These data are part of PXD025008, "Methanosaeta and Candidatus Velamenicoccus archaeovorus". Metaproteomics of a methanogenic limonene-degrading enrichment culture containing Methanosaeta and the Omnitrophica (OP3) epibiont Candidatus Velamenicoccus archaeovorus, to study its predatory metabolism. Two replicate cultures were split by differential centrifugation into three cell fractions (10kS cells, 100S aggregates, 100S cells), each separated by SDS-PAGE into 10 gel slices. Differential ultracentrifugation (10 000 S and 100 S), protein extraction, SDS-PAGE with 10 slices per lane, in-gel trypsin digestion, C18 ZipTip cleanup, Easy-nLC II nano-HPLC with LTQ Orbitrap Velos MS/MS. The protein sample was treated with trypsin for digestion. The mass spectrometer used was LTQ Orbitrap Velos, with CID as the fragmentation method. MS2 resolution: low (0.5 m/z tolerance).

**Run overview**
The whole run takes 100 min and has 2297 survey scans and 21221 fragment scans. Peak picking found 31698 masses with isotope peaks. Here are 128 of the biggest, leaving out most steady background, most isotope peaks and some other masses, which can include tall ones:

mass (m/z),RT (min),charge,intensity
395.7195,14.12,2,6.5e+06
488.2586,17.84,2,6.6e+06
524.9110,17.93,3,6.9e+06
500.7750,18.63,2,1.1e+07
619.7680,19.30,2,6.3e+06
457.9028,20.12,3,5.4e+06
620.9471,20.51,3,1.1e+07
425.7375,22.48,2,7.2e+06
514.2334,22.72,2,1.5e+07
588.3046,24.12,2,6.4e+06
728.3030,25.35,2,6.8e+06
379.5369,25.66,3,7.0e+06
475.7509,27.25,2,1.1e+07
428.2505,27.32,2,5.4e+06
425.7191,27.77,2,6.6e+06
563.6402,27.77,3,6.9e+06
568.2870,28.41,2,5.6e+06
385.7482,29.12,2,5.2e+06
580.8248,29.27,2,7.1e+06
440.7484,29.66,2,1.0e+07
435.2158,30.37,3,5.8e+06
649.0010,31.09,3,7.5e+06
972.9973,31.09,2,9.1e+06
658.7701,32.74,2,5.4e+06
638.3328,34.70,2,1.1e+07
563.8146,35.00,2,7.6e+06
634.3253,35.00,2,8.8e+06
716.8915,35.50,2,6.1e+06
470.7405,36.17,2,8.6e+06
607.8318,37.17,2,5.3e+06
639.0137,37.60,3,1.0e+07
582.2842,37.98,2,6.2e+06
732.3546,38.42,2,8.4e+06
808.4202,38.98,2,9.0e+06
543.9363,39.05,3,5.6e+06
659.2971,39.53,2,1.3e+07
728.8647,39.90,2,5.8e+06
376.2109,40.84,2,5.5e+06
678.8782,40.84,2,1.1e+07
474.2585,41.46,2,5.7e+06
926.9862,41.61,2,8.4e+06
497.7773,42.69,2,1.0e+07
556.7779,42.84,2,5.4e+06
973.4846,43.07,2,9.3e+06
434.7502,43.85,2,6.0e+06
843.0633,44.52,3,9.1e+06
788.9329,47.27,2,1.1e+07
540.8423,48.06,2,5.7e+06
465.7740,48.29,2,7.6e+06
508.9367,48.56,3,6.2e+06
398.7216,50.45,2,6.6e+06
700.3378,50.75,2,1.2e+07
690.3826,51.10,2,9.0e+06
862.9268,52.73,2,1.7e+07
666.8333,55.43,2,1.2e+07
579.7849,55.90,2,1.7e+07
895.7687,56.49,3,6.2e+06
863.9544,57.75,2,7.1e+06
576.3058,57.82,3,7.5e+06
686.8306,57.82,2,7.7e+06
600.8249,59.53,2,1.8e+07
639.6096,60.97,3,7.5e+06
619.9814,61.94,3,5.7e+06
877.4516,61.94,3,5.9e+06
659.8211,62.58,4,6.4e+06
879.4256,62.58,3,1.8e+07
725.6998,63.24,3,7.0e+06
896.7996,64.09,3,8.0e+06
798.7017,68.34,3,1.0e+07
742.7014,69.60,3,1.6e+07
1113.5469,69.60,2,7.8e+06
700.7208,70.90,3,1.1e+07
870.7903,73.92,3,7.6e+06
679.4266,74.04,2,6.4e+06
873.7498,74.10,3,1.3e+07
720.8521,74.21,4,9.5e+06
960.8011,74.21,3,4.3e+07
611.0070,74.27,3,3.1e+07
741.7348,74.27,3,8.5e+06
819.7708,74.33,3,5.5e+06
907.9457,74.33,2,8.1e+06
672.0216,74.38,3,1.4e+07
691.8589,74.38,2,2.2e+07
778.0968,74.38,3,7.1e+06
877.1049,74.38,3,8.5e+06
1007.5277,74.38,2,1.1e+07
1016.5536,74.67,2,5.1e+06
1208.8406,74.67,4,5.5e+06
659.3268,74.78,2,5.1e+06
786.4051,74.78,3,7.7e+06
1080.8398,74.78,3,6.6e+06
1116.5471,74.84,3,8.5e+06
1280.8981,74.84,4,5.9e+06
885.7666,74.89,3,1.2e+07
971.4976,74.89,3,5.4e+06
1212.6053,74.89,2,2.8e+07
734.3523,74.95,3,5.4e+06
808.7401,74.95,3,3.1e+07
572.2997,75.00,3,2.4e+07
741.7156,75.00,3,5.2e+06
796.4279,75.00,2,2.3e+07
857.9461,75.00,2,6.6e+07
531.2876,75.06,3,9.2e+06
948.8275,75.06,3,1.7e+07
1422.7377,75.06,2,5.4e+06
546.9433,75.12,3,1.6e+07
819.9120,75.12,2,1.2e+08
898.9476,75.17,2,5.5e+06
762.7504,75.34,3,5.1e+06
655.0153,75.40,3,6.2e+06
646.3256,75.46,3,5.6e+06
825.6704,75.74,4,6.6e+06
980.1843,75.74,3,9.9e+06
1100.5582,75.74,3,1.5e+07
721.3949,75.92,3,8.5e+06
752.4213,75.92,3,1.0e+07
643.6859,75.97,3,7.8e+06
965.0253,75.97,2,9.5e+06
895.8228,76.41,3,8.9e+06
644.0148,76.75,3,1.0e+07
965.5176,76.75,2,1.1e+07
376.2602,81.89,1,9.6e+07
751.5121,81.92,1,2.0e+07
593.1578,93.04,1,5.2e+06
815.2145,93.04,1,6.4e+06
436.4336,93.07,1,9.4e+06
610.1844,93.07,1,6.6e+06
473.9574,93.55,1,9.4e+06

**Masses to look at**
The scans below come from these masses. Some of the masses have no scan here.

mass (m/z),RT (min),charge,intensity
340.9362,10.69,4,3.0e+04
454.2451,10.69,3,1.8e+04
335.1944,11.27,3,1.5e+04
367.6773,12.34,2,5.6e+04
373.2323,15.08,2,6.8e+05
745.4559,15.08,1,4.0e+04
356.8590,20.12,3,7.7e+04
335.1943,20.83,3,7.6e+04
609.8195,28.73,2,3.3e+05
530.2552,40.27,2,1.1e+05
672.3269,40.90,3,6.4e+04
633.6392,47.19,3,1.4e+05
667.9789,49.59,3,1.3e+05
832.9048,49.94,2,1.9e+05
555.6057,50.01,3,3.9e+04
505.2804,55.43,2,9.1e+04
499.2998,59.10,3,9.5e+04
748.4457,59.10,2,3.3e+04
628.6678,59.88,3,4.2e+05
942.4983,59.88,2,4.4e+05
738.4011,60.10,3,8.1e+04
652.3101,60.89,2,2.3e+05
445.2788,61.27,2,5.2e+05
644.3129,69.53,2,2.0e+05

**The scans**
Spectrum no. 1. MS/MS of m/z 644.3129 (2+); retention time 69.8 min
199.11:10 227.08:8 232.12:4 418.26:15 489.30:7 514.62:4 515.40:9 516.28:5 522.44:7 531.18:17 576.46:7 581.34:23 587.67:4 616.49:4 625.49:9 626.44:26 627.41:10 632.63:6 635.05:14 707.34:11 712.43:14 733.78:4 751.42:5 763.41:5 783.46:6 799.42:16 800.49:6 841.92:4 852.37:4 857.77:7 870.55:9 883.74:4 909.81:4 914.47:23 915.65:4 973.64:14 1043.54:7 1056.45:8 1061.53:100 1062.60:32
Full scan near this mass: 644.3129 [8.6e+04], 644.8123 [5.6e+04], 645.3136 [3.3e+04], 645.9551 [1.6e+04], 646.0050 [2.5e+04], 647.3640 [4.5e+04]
ID: LIFDSMYWGR
Confidence in the match: near certain, 99%
Ions assigned: [(199.11, "a(2)"), (232.12, "y(2)"), (418.26, "y(3)"), (489.30, "b(4)"), (531.18, "y(8)++"), (576.46, "b(5)"), (581.34, "y(4)"), (707.34, "b(6)"), (712.43, "y(5)"), (799.42, "y(6)"), (800.49, "y(6) M+1"), (852.37, "b(7)-H2O"), (870.55, "b(7)"), (914.47, "y(7)"), (915.65, "y(7) M+1"), (1043.54, "y(8)-H2O"), (1056.45, "b(8)"), (1061.53, "y(8)"), (1062.60, "y(8) M+1")]

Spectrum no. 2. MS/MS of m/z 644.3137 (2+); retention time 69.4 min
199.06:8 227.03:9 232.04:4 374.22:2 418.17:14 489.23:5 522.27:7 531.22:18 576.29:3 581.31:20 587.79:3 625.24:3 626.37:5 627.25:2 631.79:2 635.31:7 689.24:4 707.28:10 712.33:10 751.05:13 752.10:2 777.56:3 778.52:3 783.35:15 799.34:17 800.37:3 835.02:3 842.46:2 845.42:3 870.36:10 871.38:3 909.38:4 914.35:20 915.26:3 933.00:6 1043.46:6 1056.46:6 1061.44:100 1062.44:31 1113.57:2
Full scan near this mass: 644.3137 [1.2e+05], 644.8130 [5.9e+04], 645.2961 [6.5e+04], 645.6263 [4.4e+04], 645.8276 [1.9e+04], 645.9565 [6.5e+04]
The same precursor as scan 1 and at about the same time. Recurring here: scan 1's y(2), y(3), y(4), y(5), y(6), y(7), y(8) and y(8)++.
ID: LIFDSMYWGR
Confidence in the match: near certain, 99%
Ions assigned: [(199.06, "a(2)"), (227.03, "b(2)"), (232.04, "y(2)"), (374.22, "b(3)"), (418.17, "y(3)"), (489.23, "b(4)"), (531.22, "y(8)++"), (576.29, "b(5)"), (581.31, "y(4)"), (587.79, "y(9)++"), (635.31, "prec-H2O++"), (689.24, "b(6)-H2O"), (707.28, "b(6)"), (712.33, "y(5)"), (799.34, "y(6)"), (800.37, "y(6) M+1"), (842.46, "a(7)"), (870.36, "b(7)"), (871.38, "b(7) M+1"), (914.35, "y(7)"), (915.26, "y(7) M+1"), (1043.46, "y(8)-H2O"), (1056.46, "b(8)"), (1061.44, "y(8)"), (1062.44, "y(8) M+1"), (1113.57, "b(9)")]

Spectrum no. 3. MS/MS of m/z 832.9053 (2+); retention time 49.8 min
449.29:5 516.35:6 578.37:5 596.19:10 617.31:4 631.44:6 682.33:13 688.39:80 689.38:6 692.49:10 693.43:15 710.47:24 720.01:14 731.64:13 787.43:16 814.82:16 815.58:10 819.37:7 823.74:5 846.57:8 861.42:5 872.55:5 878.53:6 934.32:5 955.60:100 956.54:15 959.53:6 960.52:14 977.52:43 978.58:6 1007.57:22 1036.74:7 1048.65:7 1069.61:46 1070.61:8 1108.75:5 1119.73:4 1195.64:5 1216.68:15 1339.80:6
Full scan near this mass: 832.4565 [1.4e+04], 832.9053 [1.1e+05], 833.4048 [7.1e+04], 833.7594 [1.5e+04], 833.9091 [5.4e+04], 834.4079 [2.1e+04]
ID: SDVFFNPAVGDQNVR
Confidence in the match: near certain, 99%
Ions assigned: [(449.29, "b(4)"), (516.35, "y(4)"), (578.37, "b(5)-H2O"), (596.19, "b(5)"), (631.44, "y(5)"), (682.33, "a(6)"), (688.39, "y(6)"), (689.38, "y(6) M+1"), (692.49, "b(6)-H2O"), (693.43, "b(6)-NH3"), (710.47, "b(6)"), (787.43, "y(7)"), (861.42, "b(8)-NH3"), (878.53, "b(8)"), (955.60, "y(9)"), (956.54, "y(9) M+1"), (959.53, "b(9)-H2O"), (960.52, "b(9)-NH3"), (977.52, "b(9)"), (978.58, "b(9) M+1"), (1069.61, "y(10)"), (1070.61, "y(10) M+1"), (1216.68, "y(11)")]

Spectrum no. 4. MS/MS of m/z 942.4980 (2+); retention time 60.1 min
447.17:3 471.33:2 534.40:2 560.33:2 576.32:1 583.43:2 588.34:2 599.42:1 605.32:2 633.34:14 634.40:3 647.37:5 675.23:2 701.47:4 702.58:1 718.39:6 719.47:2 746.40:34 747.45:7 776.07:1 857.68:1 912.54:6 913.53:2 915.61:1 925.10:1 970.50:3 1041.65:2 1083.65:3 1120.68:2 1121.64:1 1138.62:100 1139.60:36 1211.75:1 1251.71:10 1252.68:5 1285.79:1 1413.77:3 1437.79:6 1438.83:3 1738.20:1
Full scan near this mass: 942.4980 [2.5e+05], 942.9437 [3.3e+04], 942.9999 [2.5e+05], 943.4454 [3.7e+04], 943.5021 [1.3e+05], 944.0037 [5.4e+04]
ID: VAYIWIPEPTDQPVQK
Confidence in the match: near certain, 99%
Ions assigned: [(447.17, "b(4)"), (471.33, "y(4)"), (599.42, "y(5)"), (633.34, "b(5)"), (634.40, "b(5) M+1"), (718.39, "a(6)"), (746.40, "b(6)"), (747.45, "b(6) M+1"), (912.54, "y(8)"), (913.53, "y(8) M+1"), (1138.62, "y(10)"), (1139.60, "y(10) M+1"), (1251.71, "y(11)"), (1252.68, "y(11) M+1"), (1413.77, "b(12)"), (1437.79, "y(12)"), (1438.83, "y(12) M+1")]

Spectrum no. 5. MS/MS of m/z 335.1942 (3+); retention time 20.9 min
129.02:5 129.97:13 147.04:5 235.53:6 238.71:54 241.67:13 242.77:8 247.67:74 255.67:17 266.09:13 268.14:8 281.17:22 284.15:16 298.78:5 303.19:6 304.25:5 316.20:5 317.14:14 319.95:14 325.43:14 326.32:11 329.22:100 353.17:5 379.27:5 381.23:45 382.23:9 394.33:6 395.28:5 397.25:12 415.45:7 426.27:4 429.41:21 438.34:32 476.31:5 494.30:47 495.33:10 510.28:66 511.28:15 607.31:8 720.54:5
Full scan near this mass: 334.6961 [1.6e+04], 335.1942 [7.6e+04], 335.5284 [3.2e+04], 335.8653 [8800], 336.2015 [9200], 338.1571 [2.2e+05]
ID: [Gln->pyro-Glu]-QRLEPLHK
Confidence in the match: near certain, 99%
Ions assigned: [(129.02, "y(1)-H2O"), (147.04, "y(1)"), (247.67, "y(4)++"), (255.67, "b(4)++"), (266.09, "y(2)-H2O"), (268.14, "b(2)"), (284.15, "y(2)"), (303.19, "y(5)-H2O++"), (329.22, "prec-H2O+++"), (353.17, "a(3)"), (379.27, "y(3)-H2O"), (381.23, "b(3)"), (382.23, "b(3) M+1"), (397.25, "y(3)"), (429.41, "b(7)++"), (494.30, "y(4)"), (495.33, "y(4) M+1"), (510.28, "b(4)"), (511.28, "b(4) M+1"), (607.31, "b(5)"), (720.54, "b(6)")]

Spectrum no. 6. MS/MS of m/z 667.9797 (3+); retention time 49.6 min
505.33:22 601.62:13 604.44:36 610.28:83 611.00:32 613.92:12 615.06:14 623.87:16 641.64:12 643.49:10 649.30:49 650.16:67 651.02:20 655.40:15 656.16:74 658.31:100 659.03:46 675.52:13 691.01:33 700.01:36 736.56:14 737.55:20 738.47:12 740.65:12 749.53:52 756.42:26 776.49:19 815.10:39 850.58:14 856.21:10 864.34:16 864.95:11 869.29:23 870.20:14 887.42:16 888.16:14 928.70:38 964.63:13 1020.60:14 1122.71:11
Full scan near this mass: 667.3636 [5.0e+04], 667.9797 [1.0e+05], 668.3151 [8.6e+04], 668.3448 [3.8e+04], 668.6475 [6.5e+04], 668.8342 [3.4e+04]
ID: EHFDINPEDETAVMVQK
Confidence in the match: near certain, 99%
Ions assigned: [(505.33, "y(4)"), (604.44, "y(5)"), (613.92, "b(10)++"), (623.87, "y(11)++"), (655.40, "b(11)-H2O++"), (675.52, "y(6)"), (691.01, "b(12)-H2O++"), (700.01, "b(12)++"), (737.55, "y(13)++"), (749.53, "b(13)++"), (756.42, "b(6)"), (776.49, "y(7)"), (815.10, "b(14)++"), (864.34, "b(15)++"), (928.70, "b(16)++"), (1020.60, "y(9)")]

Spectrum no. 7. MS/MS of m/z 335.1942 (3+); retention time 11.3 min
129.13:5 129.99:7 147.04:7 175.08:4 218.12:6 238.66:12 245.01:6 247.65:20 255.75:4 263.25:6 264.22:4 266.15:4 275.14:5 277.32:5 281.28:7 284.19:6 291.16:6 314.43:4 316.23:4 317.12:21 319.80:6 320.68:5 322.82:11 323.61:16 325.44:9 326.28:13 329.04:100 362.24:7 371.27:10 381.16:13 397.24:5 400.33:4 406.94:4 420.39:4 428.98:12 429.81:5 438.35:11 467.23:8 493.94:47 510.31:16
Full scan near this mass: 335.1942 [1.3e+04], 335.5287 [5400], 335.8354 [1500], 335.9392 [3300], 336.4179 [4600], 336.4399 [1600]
Same precursor as scan 5, but 10 min earlier. Recurring here: that scan's b(3), b(4), y(1), y(2), y(3), y(4) and y(4)++.
ID: [Gln->pyro-Glu]-QRLEPLHK
Confidence in the match: near certain, 98%
Ions assigned: [(147.04, "y(1)"), (247.65, "y(4)++"), (284.19, "y(2)"), (329.04, "prec-H2O+++"), (381.16, "b(3)"), (397.24, "y(3)"), (493.94, "y(4)"), (510.31, "b(4)")]

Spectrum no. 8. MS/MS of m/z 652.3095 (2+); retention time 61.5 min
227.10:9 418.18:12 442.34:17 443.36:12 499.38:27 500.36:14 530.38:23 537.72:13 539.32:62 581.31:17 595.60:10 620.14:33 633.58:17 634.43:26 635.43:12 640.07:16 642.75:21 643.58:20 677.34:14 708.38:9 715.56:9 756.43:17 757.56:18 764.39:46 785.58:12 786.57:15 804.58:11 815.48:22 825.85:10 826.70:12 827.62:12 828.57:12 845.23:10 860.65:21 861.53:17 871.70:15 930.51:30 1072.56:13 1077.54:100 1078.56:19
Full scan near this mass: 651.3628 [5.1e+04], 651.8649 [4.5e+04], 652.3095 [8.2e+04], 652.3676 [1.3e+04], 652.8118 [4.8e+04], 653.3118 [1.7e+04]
Compared with scan 2, this peptide measures about 15.99 Da heavier. The peaks in common include scan 2's b(2), y(3) and y(4). Shifted by that mass, divided by the ion's charge: scan 2's b(8) to 1072.56, y(6) to 815.48, y(7) to 930.51, y(8) to 1077.54, y(8)++ to 539.32.
ID: LIFDSM[Oxidation]YWGR
Confidence in the match: near certain, 99%
Ions assigned: [(227.10, "b(2)"), (418.18, "y(3)"), (539.32, "y(8)++"), (581.31, "y(4)"), (815.48, "y(6)"), (930.51, "y(7)"), (1072.56, "b(8)"), (1077.54, "y(8)"), (1078.56, "y(8) M+1")]

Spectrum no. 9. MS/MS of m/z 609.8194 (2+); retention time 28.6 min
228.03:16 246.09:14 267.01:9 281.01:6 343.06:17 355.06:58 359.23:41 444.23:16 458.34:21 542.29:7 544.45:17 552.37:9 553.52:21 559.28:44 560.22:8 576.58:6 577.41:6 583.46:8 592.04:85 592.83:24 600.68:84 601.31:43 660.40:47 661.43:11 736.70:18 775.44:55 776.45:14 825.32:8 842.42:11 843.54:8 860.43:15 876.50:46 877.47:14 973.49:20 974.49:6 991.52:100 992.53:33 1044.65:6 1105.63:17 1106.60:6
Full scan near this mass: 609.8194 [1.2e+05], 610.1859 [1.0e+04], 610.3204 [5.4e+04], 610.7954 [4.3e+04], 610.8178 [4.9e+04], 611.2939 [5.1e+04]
ID: INDTDTTVLAR
Confidence in the match: near certain, 99%
Ions assigned: [(228.03, "b(2)"), (246.09, "y(2)"), (343.06, "b(3)"), (359.23, "y(3)"), (444.23, "b(4)"), (458.34, "y(4)"), (544.45, "y(10)-H2O++"), (553.52, "y(10)++"), (559.28, "y(5) or b(5)"), (600.68, "prec-H2O++"), (660.40, "y(6)"), (661.43, "y(6) M+1"), (775.44, "y(7)"), (776.45, "y(7) M+1"), (842.42, "b(8)-H2O"), (860.43, "b(8)"), (876.50, "y(8)"), (877.47, "y(8) M+1"), (973.49, "b(9)"), (991.52, "y(9)"), (992.53, "y(9) M+1"), (1044.65, "b(10)"), (1105.63, "y(10)"), (1106.60, "y(10) M+1")]

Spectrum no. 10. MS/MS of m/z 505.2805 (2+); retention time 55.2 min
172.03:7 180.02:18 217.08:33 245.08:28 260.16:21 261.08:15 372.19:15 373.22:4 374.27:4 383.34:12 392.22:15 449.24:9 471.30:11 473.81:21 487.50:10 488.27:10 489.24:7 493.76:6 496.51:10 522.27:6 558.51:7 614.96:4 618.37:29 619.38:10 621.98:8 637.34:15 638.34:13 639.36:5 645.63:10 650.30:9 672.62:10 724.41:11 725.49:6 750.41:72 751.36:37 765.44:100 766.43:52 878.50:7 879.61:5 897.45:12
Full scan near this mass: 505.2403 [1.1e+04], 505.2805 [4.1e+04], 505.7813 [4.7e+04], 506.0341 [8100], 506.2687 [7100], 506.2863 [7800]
ID: MLFFVPQK
Confidence in the match: near certain, 99%
Ions assigned: [(217.08, "a(2)"), (245.08, "b(2)"), (372.19, "y(3)"), (373.22, "y(3) M+1"), (374.27, "b(3)-H2O"), (383.34, "y(6)++"), (392.22, "b(3)"), (471.30, "y(4)"), (496.51, "prec-H2O++"), (522.27, "b(4)-NH3"), (618.37, "y(5)"), (619.38, "y(5) M+1"), (638.34, "b(5)"), (639.36, "b(5) M+1"), (765.44, "y(6)"), (766.43, "y(6) M+1"), (878.50, "y(7)"), (879.61, "y(7) M+1")]

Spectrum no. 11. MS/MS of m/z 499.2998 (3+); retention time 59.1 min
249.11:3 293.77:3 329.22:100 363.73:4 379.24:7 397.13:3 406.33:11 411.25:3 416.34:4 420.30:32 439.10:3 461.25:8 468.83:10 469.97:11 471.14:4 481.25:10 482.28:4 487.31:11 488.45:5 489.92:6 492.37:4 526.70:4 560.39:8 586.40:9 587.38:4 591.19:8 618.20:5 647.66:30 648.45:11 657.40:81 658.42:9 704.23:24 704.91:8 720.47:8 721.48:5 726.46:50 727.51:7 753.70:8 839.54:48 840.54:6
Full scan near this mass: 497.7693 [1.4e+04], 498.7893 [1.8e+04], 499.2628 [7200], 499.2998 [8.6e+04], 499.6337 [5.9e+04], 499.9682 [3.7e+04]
ID: RLILDDLPVINSK
Confidence in the match: very likely, 90%
Ions assigned: [(329.22, "y(6)++"), (363.73, "b(6)++"), (411.25, "b(7)-H2O++"), (420.30, "b(7)++"), (461.25, "y(4)"), (468.83, "b(8)++"), (560.39, "y(5)"), (657.40, "y(6)"), (658.42, "y(6) M+1"), (726.46, "b(6)"), (727.51, "b(6) M+1"), (839.54, "b(7)"), (840.54, "b(7) M+1")]

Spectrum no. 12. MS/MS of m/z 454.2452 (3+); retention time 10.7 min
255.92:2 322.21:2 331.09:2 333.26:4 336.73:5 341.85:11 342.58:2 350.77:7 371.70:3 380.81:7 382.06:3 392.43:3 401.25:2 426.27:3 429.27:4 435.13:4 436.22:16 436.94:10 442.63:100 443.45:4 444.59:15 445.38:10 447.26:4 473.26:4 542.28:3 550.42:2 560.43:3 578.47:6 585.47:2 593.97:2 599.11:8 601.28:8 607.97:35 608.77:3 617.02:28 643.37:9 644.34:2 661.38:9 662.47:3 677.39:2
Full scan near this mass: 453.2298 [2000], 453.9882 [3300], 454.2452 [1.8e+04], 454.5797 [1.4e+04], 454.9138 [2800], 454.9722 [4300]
ID: KDNDKVTIYHK
Confidence in the match: near certain, 99%
Ions assigned: [(341.85, "b(6)-H2O++"), (350.77, "b(6)++"), (380.81, "y(6)++"), (401.25, "b(7)++"), (429.27, "y(3)-H2O"), (444.59, "y(7)++"), (447.26, "y(3)"), (473.26, "b(4)"), (560.43, "y(4)"), (601.28, "b(5)"), (607.97, "b(10)++"), (617.02, "y(10)++"), (643.37, "y(5)-H2O"), (661.38, "y(5)"), (662.47, "y(5) M+1")]

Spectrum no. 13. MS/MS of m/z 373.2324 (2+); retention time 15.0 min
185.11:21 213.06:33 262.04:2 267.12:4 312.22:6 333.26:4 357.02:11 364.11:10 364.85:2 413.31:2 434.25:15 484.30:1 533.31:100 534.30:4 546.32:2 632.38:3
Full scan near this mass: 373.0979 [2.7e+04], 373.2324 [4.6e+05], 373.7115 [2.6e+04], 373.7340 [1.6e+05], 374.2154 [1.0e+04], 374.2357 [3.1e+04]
ID: IVVTASR
Confidence in the match: near certain, 99%
Ions assigned: [(185.11, "a(2)"), (213.06, "b(2)"), (267.12, "y(5)++"), (312.22, "b(3)"), (333.26, "y(3)"), (364.11, "prec-H2O++"), (413.31, "b(4)"), (434.25, "y(4)"), (484.30, "b(5)"), (533.31, "y(5)"), (534.30, "y(5) M+1"), (632.38, "y(6)")]

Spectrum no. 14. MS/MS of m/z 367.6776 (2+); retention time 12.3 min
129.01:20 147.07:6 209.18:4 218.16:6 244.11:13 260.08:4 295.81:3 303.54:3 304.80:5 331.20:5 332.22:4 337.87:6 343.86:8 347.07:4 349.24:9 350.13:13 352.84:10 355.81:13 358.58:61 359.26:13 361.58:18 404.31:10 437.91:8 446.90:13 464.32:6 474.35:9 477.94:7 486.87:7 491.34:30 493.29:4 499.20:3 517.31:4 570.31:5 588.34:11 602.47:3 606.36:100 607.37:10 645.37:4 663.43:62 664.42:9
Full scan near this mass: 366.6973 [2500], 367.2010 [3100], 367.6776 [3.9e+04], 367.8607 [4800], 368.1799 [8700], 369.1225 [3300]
ID: AGDSWAK
Confidence in the match: near certain, 99%
Ions assigned: [(129.01, "b(2)"), (147.07, "y(1)"), (218.16, "y(2)"), (244.11, "b(3)"), (331.20, "b(4)"), (358.58, "prec-H2O++"), (404.31, "y(3)"), (474.35, "y(4)-NH3"), (491.34, "y(4)"), (499.20, "b(5)-H2O"), (517.31, "b(5)"), (570.31, "b(6)-H2O"), (588.34, "b(6)"), (606.36, "y(5)"), (607.37, "y(5) M+1"), (645.37, "y(6)-H2O"), (663.43, "y(6)"), (664.42, "y(6) M+1")]

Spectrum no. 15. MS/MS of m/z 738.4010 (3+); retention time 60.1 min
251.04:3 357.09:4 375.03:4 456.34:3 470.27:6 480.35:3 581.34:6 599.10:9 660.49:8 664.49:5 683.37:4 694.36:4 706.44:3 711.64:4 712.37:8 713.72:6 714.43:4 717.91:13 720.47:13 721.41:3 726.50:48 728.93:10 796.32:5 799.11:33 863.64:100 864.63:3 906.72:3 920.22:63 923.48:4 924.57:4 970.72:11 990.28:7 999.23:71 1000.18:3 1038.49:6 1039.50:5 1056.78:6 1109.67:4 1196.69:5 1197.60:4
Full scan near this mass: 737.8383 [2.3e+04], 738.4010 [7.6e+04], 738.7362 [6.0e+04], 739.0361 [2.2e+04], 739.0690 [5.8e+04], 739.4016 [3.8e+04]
ID: TDGTIELGVVVEESEKAPIVK
Confidence in the match: near certain, 99%
Ions assigned: [(357.09, "b(4)-H2O"), (375.03, "b(4)"), (456.34, "y(4)"), (470.27, "b(5)-H2O"), (664.49, "y(12)++"), (706.44, "b(14)-H2O++"), (712.37, "b(7)-H2O"), (799.11, "y(15)++"), (863.64, "y(16)++"), (920.22, "y(17)++"), (970.72, "y(18)++"), (999.23, "y(19)++"), (1056.78, "y(20)++")]

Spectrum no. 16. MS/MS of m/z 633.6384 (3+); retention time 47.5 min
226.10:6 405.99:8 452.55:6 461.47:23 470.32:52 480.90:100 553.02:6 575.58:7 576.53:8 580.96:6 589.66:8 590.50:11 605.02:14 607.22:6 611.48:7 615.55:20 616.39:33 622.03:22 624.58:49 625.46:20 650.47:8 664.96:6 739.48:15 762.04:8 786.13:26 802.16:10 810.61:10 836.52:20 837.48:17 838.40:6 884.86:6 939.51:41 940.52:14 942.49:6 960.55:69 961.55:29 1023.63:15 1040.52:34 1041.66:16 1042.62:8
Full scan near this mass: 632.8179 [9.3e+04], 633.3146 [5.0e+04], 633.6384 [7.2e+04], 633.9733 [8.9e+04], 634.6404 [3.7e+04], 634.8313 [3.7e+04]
ID: SHWSLQAEPSWNVTEK
Confidence in the match: very likely, 90%
Ions assigned: [(405.99, "b(7)++"), (461.47, "b(8)-H2O++"), (470.32, "b(8)++"), (480.90, "y(8)++"), (580.96, "y(10)++"), (590.50, "y(5)"), (605.02, "y(15)+++"), (611.48, "b(5)"), (739.48, "b(6)"), (762.04, "b(13)++"), (810.61, "b(7)"), (939.51, "b(8)"), (940.52, "b(8) M+1"), (942.49, "y(8)-H2O"), (960.55, "y(8)"), (961.55, "y(8) M+1")]

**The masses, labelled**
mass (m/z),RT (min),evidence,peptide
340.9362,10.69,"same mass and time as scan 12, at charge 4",KDNDKVTIYHK
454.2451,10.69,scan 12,KDNDKVTIYHK
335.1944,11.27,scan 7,[Gln->pyro-Glu]-QRLEPLHK
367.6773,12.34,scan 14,AGDSWAK
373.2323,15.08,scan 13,IVVTASR
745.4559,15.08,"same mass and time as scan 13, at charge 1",IVVTASR
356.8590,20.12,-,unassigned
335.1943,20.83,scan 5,[Gln->pyro-Glu]-QRLEPLHK
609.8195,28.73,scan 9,INDTDTTVLAR
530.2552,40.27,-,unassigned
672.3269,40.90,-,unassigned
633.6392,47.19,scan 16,SHWSLQAEPSWNVTEK
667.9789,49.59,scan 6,EHFDINPEDETAVMVQK
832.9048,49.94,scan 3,SDVFFNPAVGDQNVR
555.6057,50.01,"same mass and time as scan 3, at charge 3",SDVFFNPAVGDQNVR
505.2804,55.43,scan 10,MLFFVPQK
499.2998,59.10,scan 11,RLILDDLPVINSK
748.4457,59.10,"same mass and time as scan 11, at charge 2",RLILDDLPVINSK
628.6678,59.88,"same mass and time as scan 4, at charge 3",VAYIWIPEPTDQPVQK
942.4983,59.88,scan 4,VAYIWIPEPTDQPVQK
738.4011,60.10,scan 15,TDGTIELGVVVEESEKAPIVK
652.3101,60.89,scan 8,LIFDSM[Oxidation]YWGR
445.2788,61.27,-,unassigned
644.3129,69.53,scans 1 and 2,LIFDSMYWGR